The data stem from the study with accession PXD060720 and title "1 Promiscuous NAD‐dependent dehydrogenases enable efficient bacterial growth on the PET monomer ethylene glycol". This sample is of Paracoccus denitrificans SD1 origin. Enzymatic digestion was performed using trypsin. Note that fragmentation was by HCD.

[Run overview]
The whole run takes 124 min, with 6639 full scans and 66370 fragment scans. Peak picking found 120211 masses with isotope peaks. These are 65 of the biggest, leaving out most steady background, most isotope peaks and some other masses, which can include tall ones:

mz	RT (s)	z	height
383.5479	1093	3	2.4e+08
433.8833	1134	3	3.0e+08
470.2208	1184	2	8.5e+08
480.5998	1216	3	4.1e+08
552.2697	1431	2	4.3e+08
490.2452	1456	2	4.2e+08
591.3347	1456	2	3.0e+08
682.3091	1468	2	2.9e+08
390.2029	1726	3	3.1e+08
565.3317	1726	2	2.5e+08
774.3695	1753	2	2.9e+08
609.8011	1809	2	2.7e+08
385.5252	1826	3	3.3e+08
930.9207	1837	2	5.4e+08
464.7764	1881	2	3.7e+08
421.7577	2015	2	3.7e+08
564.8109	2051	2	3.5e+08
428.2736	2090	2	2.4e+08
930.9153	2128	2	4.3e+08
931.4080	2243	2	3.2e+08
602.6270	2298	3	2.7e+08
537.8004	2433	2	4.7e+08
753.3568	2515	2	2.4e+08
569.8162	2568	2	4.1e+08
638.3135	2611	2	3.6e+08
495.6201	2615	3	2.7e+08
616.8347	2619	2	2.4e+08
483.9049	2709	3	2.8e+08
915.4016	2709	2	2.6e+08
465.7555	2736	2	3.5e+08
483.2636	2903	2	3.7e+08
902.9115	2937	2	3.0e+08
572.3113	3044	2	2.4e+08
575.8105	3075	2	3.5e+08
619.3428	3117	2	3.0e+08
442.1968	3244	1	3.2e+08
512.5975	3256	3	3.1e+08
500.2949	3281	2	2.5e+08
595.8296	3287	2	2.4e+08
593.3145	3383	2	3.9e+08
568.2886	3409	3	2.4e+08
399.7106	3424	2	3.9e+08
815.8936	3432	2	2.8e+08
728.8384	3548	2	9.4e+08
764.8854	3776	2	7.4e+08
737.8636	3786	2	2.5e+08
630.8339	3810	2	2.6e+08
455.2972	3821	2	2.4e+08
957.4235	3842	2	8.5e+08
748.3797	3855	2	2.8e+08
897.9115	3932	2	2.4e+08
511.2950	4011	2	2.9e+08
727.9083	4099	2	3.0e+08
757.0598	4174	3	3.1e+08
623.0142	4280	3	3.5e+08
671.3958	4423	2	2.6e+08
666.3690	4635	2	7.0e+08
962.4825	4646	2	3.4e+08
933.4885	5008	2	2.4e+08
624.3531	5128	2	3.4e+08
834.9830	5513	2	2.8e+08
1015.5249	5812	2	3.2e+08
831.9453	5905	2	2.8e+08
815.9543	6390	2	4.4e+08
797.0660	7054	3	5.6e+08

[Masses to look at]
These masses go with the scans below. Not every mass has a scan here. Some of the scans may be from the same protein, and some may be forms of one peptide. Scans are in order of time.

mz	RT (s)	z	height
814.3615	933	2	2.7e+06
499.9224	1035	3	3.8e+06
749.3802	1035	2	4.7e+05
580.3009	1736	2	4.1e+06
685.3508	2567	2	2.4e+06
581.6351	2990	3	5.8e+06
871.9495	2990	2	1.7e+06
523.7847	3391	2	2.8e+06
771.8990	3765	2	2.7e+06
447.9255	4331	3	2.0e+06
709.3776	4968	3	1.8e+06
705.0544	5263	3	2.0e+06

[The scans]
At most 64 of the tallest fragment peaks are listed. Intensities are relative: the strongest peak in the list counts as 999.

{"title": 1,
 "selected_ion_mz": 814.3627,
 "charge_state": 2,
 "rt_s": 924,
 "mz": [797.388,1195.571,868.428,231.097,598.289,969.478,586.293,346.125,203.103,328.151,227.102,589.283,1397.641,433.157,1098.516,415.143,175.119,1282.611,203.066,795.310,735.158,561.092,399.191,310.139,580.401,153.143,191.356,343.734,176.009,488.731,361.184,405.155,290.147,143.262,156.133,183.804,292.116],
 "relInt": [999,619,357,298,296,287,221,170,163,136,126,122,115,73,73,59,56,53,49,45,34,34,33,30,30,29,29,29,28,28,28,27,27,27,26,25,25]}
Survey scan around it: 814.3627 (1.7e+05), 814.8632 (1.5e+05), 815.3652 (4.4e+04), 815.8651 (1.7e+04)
What each peak is: 175.119 [y1 +R] | 290.147 [y2 +D] | 361.184 [y3 +A] | 586.293 [y5 +PQ] | 797.388 [y7 +PN] | 868.428 [y8 +A] | 969.478 [y9 +T] | 1098.516 [y10 +E] | 1195.571 [y11 +P] | 598.289 [y11(2+)] | 1282.611 [y12 +S] | 1397.641 [y13 +D] | 231.097 [b2 +TE] | 346.125 [b3 +D] | 433.157 [b4 +S] | 589.283 [y11-18(2+)] | 415.143 [b4-18] | 203.103 [a2] | 203.066 [internal-DS] | 227.102 [internal-PE] | 310.139 [internal-PET-18] | 328.151 [internal-PET] | 399.191 [internal-PETA]
Proposed sequence: TEDSPETAPNPQADR
How sure: 99%
Source protein: Pseudouridine synthase (Pden_4142, A1B9L2)

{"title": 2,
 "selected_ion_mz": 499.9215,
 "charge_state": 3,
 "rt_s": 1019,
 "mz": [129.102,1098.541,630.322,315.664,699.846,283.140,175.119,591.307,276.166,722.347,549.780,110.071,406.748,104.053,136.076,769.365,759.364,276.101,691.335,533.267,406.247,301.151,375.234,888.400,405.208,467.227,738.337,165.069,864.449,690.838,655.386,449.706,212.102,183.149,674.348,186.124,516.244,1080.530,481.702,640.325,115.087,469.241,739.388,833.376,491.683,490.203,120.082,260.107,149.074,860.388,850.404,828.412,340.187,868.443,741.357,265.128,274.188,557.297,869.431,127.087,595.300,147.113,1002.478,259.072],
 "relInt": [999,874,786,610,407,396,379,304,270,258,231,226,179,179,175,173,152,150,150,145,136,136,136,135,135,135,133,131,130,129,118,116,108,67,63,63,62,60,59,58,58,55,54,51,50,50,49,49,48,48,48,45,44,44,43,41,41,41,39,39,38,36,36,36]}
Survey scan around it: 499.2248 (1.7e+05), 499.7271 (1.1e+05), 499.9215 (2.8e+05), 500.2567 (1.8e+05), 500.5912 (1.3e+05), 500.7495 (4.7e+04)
What each peak is: 175.119 [y1 +R] | 276.166 [y2 +T] | 405.208 [y3 +E] | 533.267 [y4 +Q] | 630.322 [y5 +P] | 315.664 [y5(2+)] | 759.364 [y6 +E] | 888.400 [y7 +E] | 1098.541 [y9 +PL] | 549.780 [y9(2+)] | 699.846 [y12(2+) +DGK] | 868.443 [b8] | 516.244 [y4-17] | 741.357 [y6-18] | 1080.530 [y9-18] | 690.838 [y12-18(2+)] | 691.335 [y12-17(2+)] | 186.124 [internal-GK] | 301.151 [internal-DGK] | 340.187 [internal-PLE]
Proposed sequence: VDGKPLEEPQETR
How sure: 99%
Source protein: Pseudouridine synthase (Pden_4142, A1B9L2)
Probably co-isolated: M[+15.9949]QMTDTVR, 2+, precursor 499.22. Ions: 274.188 [y2] | 276.101 [b2] | 375.234 [y3] | 591.307 [y5] | 722.347 [y6] | 850.404 [y7]

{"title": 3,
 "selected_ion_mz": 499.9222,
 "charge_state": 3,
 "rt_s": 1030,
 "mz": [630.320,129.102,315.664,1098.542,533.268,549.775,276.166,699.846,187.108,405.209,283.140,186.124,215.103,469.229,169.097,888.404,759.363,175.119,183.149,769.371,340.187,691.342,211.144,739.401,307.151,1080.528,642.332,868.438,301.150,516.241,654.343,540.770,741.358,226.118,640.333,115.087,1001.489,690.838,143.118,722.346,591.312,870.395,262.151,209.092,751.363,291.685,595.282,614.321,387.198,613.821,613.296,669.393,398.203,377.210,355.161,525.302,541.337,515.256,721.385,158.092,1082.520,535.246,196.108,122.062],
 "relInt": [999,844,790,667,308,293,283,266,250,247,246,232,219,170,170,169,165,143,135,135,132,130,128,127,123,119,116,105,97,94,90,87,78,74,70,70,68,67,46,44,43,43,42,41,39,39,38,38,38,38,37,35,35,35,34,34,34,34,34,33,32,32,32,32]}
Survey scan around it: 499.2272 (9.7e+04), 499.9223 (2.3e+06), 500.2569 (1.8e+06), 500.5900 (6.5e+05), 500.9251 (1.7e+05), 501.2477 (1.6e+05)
The same precursor as scan 2 and at about the same time. Recurring here: scan 2's y4, y5, y5(2+), y6, y7, y9, y9(2+) and y12(2+).
What each peak is: 175.119 [y1 +R] | 276.166 [y2 +T] | 405.209 [y3 +E] | 533.268 [y4 +Q] | 630.320 [y5 +P] | 315.664 [y5(2+)] | 759.363 [y6 +E] | 888.404 [y7 +E] | 1001.489 [y8 +L] | 1098.542 [y9 +P] | 549.775 [y9(2+)] | 613.821 [y10(2+) +K] | 642.332 [y11(2+) +G] | 699.846 [y12(2+) +D] | 215.103 [b2 +VD] | 739.401 [b7] | 868.438 [b8 +E] | 158.092 [y1-17] | 387.198 [y3-18] | 515.256 [y4-18] | 516.241 [y4-17] | 613.296 [y5-17] | 307.151 [y5-17(2+)] | 741.358 [y6-18] | 870.395 [y7-18] | 1080.528 [y9-18] | 540.770 [y9-18(2+)] | 690.838 [y12-18(2+)] | 721.385 [b7-18] | 187.108 [a2] | 183.149 [internal-PL-28] | 186.124 [internal-GK] | 211.144 [internal-PL] | 226.118 [internal-PQ] | 301.150 [internal-DGK] | 340.187 [internal-PLE] | 355.161 [internal-EPQ] | 398.203 [internal-DGKP] | 469.229 [internal-PLEE] | 614.321 [y10(2+) 13C]
Proposed sequence: VDGKPLEEPQETR
How sure: 99%
Source protein: Pseudouridine synthase (Pden_4142, A1B9L2)

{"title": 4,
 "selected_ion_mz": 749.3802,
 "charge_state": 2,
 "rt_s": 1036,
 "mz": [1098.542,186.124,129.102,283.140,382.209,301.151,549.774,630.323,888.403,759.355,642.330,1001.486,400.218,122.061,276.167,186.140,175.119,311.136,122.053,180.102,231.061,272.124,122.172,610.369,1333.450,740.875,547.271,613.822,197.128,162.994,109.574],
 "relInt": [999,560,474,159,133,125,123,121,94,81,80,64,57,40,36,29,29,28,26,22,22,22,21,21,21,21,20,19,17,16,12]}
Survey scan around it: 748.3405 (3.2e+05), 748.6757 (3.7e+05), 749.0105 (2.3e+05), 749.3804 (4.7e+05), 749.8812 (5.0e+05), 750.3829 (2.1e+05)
The same neutral mass as scan 3, in a different charge state and at about the same time. The peaks in common include scan 3's y5, y6, y7, y8, y9, y9(2+), y10(2+) and y11(2+).
What each peak is: 175.119 [y1 +R] | 276.167 [y2 +T] | 630.323 [y5 +PQE] | 759.355 [y6 +E] | 888.403 [y7 +E] | 1001.486 [y8 +L] | 1098.542 [y9 +P] | 549.774 [y9(2+)] | 613.822 [y10(2+) +K] | 642.330 [y11(2+) +G] | 272.124 [b3 +VDG] | 400.218 [b4 +K] | 547.271 [b10(2+)] | 382.209 [b4-18] | 740.875 [parent-17(2+)] | 186.124 [internal-GK] | 301.151 [internal-DGK]
Proposed sequence: VDGKPLEEPQETR
How sure: 99%
Source protein: Pseudouridine synthase (Pden_4142, A1B9L2)

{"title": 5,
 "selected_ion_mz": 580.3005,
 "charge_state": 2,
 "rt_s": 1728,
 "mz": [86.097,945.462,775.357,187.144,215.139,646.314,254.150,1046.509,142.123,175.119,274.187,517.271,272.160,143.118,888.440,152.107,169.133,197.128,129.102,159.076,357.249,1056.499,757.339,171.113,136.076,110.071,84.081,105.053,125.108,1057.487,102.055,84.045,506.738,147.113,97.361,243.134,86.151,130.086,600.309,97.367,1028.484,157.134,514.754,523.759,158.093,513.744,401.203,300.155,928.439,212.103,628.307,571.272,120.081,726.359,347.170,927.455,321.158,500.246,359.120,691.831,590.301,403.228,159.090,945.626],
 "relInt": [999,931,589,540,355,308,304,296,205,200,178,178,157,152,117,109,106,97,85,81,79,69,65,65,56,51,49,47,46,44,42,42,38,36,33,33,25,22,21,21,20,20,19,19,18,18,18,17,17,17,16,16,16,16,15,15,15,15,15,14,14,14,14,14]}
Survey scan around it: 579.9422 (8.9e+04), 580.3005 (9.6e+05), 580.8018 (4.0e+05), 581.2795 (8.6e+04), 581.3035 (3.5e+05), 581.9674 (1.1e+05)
What each peak is: 175.119 [y1 +R] | 274.187 [y2 +V] | 403.228 [y3 +E] | 517.271 [y4 +N] | 646.314 [y5 +E] | 775.357 [y6 +E] | 888.440 [y7 +L] | 945.462 [y8 +G] | 1046.509 [y9 +T] | 523.759 [y9(2+)] | 215.139 [b2 +LT] | 272.160 [b3 +G] | 158.093 [y1-17] | 500.246 [y4-17] | 628.307 [y5-18] | 757.339 [y6-18] | 927.455 [y8-18] | 928.439 [y8-17] | 514.754 [y9-18(2+)] | 197.128 [b2-18] | 254.150 [b3-18] | 187.144 [a2] | 143.118 [internal-GL-28] | 159.076 [internal-TG] | 171.113 [internal-GL] | 243.134 [internal-LE] | 300.155 [internal-GLE] | 401.203 [internal-TGLE] | 84.045 [immonium E-18] | 86.097 [immonium L/I] | 102.055 [immonium E]
Proposed sequence: LTGLEENEVR
How sure: 99%
Source protein: Pseudouridine synthase (Pden_4142, A1B9L2)

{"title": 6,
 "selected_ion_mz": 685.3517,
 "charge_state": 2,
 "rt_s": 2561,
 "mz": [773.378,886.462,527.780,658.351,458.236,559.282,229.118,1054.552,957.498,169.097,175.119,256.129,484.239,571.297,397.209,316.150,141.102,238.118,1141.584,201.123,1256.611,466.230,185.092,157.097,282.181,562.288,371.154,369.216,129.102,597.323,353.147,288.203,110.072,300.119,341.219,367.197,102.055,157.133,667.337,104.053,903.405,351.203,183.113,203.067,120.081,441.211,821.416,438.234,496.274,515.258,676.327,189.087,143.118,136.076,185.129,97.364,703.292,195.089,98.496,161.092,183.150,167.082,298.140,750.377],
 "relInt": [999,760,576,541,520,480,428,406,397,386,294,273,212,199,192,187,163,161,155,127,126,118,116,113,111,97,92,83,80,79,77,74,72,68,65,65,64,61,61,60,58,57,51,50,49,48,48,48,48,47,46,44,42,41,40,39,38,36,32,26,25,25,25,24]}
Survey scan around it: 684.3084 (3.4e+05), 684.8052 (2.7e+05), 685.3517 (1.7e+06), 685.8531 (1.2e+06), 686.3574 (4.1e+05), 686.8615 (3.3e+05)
What each peak is: 175.119 [y1 +R] | 458.236 [y4 +PAD] | 559.282 [y5 +T] | 658.351 [y6 +V] | 773.378 [y7 +D] | 886.462 [y8 +L] | 957.498 [y9 +A] | 1054.552 [y10 +P] | 527.780 [y10(2+)] | 1141.584 [y11 +S] | 571.297 [y11(2+)] | 1256.611 [y12 +D] | 229.118 [b2 +ID] | 316.150 [b3 +S] | 484.239 [b5 +PA] | 597.323 [b6 +L] | 441.211 [y4-17] | 562.288 [y11-18(2+)] | 298.140 [b3-18] | 466.230 [b5-18] | 201.123 [a2] | 141.102 [internal-PA-28] | 157.097 [internal-SP-28] | 157.133 [internal-AL-28] | 167.082 [internal-SP-18] | 169.097 [internal-PA] | 185.092 [internal-SP] | 185.129 [internal-AL] | 203.067 [internal-DS] | 238.118 [internal-SPA-18] | 256.129 [internal-SPA] | 282.181 [internal-PAL] | 300.119 [internal-DSP] | 369.216 [internal-SPAL] | 371.154 [internal-DSPA] | 397.209 [internal-PALD] | 496.274 [internal-PALDV]
Proposed sequence: IDSPALDVTPADR
How sure: 99%
Source protein: Pseudouridine synthase (Pden_4142, A1B9L2)

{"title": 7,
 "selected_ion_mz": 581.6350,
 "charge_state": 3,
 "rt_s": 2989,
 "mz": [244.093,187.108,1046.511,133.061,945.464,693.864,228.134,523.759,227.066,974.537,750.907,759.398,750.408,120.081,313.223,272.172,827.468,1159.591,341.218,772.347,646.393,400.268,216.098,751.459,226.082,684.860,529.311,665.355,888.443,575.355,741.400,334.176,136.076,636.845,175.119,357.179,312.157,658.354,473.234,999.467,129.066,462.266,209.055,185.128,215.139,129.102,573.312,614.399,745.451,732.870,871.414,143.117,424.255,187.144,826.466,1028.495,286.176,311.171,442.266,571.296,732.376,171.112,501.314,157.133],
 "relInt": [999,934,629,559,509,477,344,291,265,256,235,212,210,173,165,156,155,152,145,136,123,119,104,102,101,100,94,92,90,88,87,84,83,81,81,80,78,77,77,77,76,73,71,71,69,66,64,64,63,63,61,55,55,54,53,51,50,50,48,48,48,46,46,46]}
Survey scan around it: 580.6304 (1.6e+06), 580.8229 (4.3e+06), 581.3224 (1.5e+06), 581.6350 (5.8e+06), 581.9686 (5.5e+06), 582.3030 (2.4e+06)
What each peak is: 175.119 [y1 +R] | 272.172 [y2 +P] | 400.268 [y3 +K] | 529.311 [y4 +E] | 658.354 [y5 +E] | 759.398 [y6 +T] | 888.443 [y7 +E] | 945.464 [y8 +G] | 473.234 [y8(2+)] | 1046.511 [y9 +T] | 523.759 [y9(2+)] | 1159.591 [y10 +L] | 636.845 [y11(2+) +L] | 665.355 [y12(2+) +G] | 693.864 [y13(2+) +G] | 750.408 [y14(2+) +L] | 244.093 [b2 +DQ] | 357.179 [b3 +L] | 871.414 [y7-17] | 1028.495 [y9-18] | 571.296 [y10-18(2+)] | 684.860 [y13-18(2+)] | 226.082 [b2-18] | 227.066 [b2-17] | 216.098 [a2] | 143.117 [internal-LG-28] | 171.112 [internal-LG] | 187.144 [internal-LT-28] | 215.139 [internal-LT] | 228.134 [internal-LGG] | 341.218 [internal-LGGL] | 750.907 [y14(2+) 13C]
Proposed sequence: DQLGGLLTGETEEKPR
How sure: 99%
Source protein: Pseudouridine synthase (Pden_4142, A1B9L2)
Probably co-isolated: KGDTGSPEVQVAILSSR, 3+, precursor 581.98. Ions: 462.266 [y4] | 575.355 [y5] | 646.393 [y6] | 772.347 [b8]

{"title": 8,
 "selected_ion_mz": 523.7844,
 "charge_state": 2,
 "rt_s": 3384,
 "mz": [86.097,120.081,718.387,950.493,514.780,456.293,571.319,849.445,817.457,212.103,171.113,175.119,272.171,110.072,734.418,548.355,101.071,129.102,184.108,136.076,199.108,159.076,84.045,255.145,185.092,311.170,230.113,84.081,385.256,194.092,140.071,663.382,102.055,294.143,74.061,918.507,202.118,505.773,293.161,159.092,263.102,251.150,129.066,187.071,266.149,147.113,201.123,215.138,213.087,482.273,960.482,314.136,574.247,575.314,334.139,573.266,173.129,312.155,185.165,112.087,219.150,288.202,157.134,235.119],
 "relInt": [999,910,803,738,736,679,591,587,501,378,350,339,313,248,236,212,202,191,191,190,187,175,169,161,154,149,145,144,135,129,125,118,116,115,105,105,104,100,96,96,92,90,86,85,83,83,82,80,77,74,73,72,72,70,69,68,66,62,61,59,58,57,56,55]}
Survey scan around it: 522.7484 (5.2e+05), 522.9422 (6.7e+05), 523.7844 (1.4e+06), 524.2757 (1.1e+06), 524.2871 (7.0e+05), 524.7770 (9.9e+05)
What each peak is: 175.119 [y1 +R] | 272.171 [y2 +P] | 385.256 [y3 +L] | 456.293 [y4 +A] | 571.319 [y5 +D] | 718.387 [y6 +F] | 817.457 [y7 +V] | 918.507 [y8 +T] | 230.113 [b2 +QT] | 255.145 [y2-17] | 212.103 [b2-18] | 213.087 [b2-17] | 311.170 [b3-18] | 312.155 [b3-17] | 573.266 [b5-18] | 574.247 [b5-17] | 101.071 [a1] | 202.118 [a2] | 514.780 [parent-18(2+)] | 159.076 [internal-DA-28] | 173.129 [internal-TV-28] | 187.071 [internal-DA] | 201.123 [internal-TV] | 263.102 [internal-FD] | 334.139 [internal-FDA] | 74.061 [immonium T] | 84.045 [immonium Q-17] | 86.097 [immonium L/I] | 112.087 [immonium R-17] | 120.081 [immonium F]
Proposed sequence: QTVFDALPR
How sure: 99%
Source protein: Pseudouridine synthase (Pden_4142, A1B9L2)

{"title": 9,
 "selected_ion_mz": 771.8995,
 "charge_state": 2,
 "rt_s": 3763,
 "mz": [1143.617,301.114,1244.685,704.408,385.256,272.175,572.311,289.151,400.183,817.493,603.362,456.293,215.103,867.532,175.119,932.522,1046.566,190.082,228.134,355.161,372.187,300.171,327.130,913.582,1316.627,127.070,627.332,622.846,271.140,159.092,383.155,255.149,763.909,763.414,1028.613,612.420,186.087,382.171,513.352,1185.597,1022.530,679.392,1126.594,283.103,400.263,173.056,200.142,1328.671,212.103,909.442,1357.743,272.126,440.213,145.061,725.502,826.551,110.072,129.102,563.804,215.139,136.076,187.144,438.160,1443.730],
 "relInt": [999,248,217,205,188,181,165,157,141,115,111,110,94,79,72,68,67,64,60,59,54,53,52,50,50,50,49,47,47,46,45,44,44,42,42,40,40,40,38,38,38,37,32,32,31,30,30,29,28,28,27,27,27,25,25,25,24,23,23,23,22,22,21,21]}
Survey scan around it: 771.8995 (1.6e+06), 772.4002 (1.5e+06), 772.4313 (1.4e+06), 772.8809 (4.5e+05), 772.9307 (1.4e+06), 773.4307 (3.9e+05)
What each peak is: 175.119 [y1 +R] | 385.256 [y3 +PL] | 456.293 [y4 +A] | 603.362 [y5 +F] | 704.408 [y6 +T] | 817.493 [y7 +L] | 932.522 [y8 +D] | 1046.566 [y9 +N] | 1143.617 [y10 +P] | 572.311 [y10(2+)] | 1443.730 [y13 +N[+0.9840]GQ] | 215.103 [b2 +VN[+0.9840]] | 272.126 [b3 +G] | 400.183 [b4 +Q] | 1126.594 [y10-17] | 563.804 [y10-17(2+)] | 627.332 [y11-18(2+)] | 382.171 [b4-18] | 383.155 [b4-17] | 372.187 [a4] | 145.061 [internal-N[+0.9840]G-28] | 173.056 [internal-N[+0.9840]G] | 186.087 [internal-GQ] | 187.144 [internal-LT-28] | 212.103 [internal-PN] | 215.139 [internal-LT] | 301.114 [internal-N[+0.9840]GQ] | 327.130 [internal-PND] | 440.213 [internal-PNDL]
Proposed sequence: VN[+0.9840]GQPNDLTFAPLR
How sure: 98%
Source protein: Pseudouridine synthase (Pden_4142, A1B9L2)

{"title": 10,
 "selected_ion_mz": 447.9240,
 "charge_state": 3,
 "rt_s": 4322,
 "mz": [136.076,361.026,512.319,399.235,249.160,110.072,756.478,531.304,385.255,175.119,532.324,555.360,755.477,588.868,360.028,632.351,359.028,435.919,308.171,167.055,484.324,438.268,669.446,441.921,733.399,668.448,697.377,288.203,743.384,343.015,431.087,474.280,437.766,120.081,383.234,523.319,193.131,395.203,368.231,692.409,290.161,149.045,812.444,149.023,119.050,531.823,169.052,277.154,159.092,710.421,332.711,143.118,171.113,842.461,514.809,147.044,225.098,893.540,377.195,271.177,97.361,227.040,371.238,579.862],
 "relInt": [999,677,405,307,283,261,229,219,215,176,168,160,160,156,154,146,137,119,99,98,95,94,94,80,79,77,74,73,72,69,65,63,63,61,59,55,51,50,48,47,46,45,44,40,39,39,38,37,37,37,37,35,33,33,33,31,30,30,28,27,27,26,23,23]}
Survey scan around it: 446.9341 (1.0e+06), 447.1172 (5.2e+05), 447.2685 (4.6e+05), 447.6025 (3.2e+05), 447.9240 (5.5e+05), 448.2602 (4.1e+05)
What each peak is: 175.119 [y1 +R] | 288.203 [y2 +L] | 474.280 [y3 +W] | 531.304 [y4 +G] | 632.351 [y5 +T] | 733.399 [y6 +T] | 399.235 [b3 +RLE] | 512.319 [b4 +L] | 710.421 [b6 +PT] | 271.177 [y2-17] | 812.444 [y7-18] | 692.409 [b6-18] | 371.238 [a3] | 484.324 [a4] | 441.921 [parent-18(3+)] | 159.092 [immonium W]
Proposed sequence: RLELPTTGWLR
How sure: 99%
Source protein: Pseudouridine synthase (Pden_4142, A1B9L2)

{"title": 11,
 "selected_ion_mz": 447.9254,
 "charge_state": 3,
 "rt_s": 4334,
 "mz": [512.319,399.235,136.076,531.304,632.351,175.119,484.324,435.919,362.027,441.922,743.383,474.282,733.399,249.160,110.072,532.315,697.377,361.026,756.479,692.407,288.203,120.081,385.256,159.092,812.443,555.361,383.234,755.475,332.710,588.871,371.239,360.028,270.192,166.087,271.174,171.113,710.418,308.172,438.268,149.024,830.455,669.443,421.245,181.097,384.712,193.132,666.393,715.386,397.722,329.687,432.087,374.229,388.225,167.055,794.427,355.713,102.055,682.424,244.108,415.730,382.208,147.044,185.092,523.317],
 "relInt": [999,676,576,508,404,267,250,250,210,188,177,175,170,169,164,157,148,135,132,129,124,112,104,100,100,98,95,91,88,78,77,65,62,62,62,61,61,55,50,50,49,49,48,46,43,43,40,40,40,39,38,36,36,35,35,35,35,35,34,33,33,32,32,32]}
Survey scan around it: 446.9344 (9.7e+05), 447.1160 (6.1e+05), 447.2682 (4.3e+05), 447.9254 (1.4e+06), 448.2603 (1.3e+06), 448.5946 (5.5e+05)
The same precursor as scan 10 and at about the same time. Recurring here: that scan's b4, b6, y1, y2, y3, y4, y5 and y6.
What each peak is: 175.119 [y1 +R] | 288.203 [y2 +L] | 474.282 [y3 +W] | 531.304 [y4 +G] | 632.351 [y5 +T] | 733.399 [y6 +T] | 830.455 [y7 +P] | 415.730 [y7(2+)] | 270.192 [b2 +RL] | 399.235 [b3 +E] | 512.319 [b4 +L] | 710.418 [b6 +PT] | 355.713 [b6(2+)] | 271.174 [y2-17] | 715.386 [y6-18] | 812.443 [y7-18] | 382.208 [b3-17] | 692.407 [b6-18] | 397.722 [b7-17(2+)] | 371.239 [a3] | 484.324 [a4] | 682.424 [a6] | 441.922 [parent-18(3+)] | 244.108 [internal-GW] | 102.055 [immonium E] | 159.092 [immonium W]
Proposed sequence: RLELPTTGWLR
How sure: 99%
Source protein: Pseudouridine synthase (Pden_4142, A1B9L2)

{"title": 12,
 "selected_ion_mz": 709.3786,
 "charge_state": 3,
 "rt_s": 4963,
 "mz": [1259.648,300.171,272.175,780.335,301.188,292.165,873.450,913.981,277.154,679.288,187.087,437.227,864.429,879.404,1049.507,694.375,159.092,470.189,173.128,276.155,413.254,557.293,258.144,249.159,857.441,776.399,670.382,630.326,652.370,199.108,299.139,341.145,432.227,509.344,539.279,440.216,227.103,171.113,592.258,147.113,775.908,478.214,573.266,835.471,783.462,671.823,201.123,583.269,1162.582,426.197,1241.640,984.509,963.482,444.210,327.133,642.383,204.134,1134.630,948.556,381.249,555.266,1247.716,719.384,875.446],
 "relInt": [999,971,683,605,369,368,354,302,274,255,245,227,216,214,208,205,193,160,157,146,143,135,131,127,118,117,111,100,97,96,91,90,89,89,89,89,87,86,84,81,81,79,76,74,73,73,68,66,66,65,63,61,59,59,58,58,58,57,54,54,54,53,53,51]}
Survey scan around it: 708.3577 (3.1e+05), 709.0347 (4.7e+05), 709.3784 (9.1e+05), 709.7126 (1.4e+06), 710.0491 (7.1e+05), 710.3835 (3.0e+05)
What each peak is: 147.113 [y1 +K] | 276.155 [y2 +E] | 478.214 [y4 +SD] | 592.258 [y5 +N] | 679.288 [y6 +S] | 780.335 [y7 +T] | 879.404 [y8 +V] | 1049.507 [y10 +GL] | 1259.648 [y12 +PL] | 630.326 [y12(2+)] | 694.375 [y13(2+) +K] | 775.908 [y14(2+) +Y] | 857.441 [y15(2+) +Y] | 913.981 [y16(2+) +L] | 300.171 [b2 +LW] | 413.254 [b3 +L] | 1134.630 [b9] | 1247.716 [b10 +L] | 258.144 [y2-18] | 187.087 [y3-18(2+)] | 1241.640 [y12-18] | 272.175 [a2] | 171.113 [internal-LG] | 173.128 [internal-VT-28] | 201.123 [internal-VT] | 249.159 [internal-LY-28] | 277.154 [internal-LY] | 292.165 [internal-YK] | 299.139 [internal-YY-28] | 327.133 [internal-YY] | 381.249 [internal-PLGL] | 440.216 [internal-LYY] | 159.092 [immonium W]
Proposed sequence: LWLYYKPLGLVTSNSDEK
How sure: 99%
Source protein: Pseudouridine synthase (Pden_4142, A1B9L2)
Probably co-isolated: SGLGELILPENEPGSSIMPGK, 3+, precursor 709.03. Ions: 204.134 [y2] | 301.188 [y3] | 432.227 [y4] | 444.210 [b5] | 557.293 [b6] | 776.399 [y8] | 783.462 [b8] | 873.450 [y9]

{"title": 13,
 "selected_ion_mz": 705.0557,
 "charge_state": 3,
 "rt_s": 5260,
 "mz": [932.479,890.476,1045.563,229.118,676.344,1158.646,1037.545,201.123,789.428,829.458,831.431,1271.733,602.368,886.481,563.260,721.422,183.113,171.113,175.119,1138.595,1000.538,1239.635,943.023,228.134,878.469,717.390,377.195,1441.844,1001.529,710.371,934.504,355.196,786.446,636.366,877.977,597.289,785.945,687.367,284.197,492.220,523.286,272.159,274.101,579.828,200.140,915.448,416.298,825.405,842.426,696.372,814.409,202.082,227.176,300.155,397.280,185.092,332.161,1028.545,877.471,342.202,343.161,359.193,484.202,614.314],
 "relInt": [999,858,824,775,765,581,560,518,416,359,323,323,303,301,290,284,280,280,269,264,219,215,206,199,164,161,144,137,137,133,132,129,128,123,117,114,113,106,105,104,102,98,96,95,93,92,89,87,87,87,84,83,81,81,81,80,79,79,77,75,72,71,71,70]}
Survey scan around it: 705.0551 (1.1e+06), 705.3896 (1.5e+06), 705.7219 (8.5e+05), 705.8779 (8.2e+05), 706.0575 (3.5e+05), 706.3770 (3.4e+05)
What each peak is: 175.119 [y1 +R] | 416.298 [y3 +LK] | 602.368 [y5 +GE] | 717.390 [y6 +D] | 831.431 [y7 +N] | 932.479 [y8 +T] | 1045.563 [y9 +L] | 523.286 [y9(2+)] | 1158.646 [y10 +L] | 579.828 [y10(2+)] | 1271.733 [y11 +L] | 636.366 [y11(2+)] | 1441.844 [y13 +GL] | 721.422 [y13(2+)] | 785.945 [y14(2+) +E] | 829.458 [y15(2+) +S] | 886.481 [y16(2+) +N] | 943.023 [y17(2+) +L] | 1000.538 [y18(2+) +D] | 229.118 [b2 +LD] | 342.202 [b3 +L] | 842.426 [b8] | 200.140 [y3-17(2+)] | 814.409 [y7-17] | 915.448 [y8-17] | 1028.545 [y9-17] | 877.471 [y16-18(2+)] | 934.504 [y17-17(2+)] | 825.405 [b8-17] | 201.123 [a2] | 202.082 [internal-NS] | 227.176 [internal-LL] | 228.134 [internal-LN] | 274.101 [internal-SEG] | 284.197 [internal-GLL] | 300.155 [internal-EGL] | 343.161 [internal-DLN] | 397.280 [internal-GLLL] | 786.446 [y14(2+) 13C] | 877.977 [y16-18(2+) 13C]
Proposed sequence: LDLNSEGLLLLTNDGELKR
How sure: 99%
Source protein: Pseudouridine synthase (Pden_4142, A1B9L2)
Probably co-isolated: VATTFTIIADMAR, 2+, precursor 705.38. Ions: 171.113 [b2] | 272.159 [b3] | 377.195 [y3] | 492.220 [y4] | 563.260 [y5] | 676.344 [y6] | 789.428 [y7] | 890.476 [y8] | 1037.545 [y9] | 1138.595 [y10] | 1239.635 [y11]

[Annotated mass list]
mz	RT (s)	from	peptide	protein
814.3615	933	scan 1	TEDSPETAPNPQADR	Pseudouridine synthase (A1B9L2)
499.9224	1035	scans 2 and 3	VDGKPLEEPQETR	Pseudouridine synthase (A1B9L2)
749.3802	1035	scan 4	VDGKPLEEPQETR	Pseudouridine synthase (A1B9L2)
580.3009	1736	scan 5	LTGLEENEVR	Pseudouridine synthase (A1B9L2)
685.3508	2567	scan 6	IDSPALDVTPADR	Pseudouridine synthase (A1B9L2)
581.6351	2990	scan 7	DQLGGLLTGETEEKPR	Pseudouridine synthase (A1B9L2)
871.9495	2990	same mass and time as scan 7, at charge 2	DQLGGLLTGETEEKPR	Pseudouridine synthase (A1B9L2)
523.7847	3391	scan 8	QTVFDALPR	Pseudouridine synthase (A1B9L2)
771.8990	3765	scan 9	VN[+0.9840]GQPNDLTFAPLR	Pseudouridine synthase (A1B9L2)
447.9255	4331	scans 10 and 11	RLELPTTGWLR	Pseudouridine synthase (A1B9L2)
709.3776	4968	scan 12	LWLYYKPLGLVTSNSDEK	Pseudouridine synthase (A1B9L2)
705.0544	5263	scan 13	LDLNSEGLLLLTNDGELKR	Pseudouridine synthase (A1B9L2)

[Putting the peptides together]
- Scans 1, 2, 3, 4, 5, 6, 7, 8, 9, 10, 11, 12 and 13: 10 peptides of Pseudouridine synthase (Pden_4142, A1B9L2). These scans cover residues 2-16, 48-60, 63-93, 96-104, 115-144, 150-163, 226-235 and 244-259 of its 457 residues.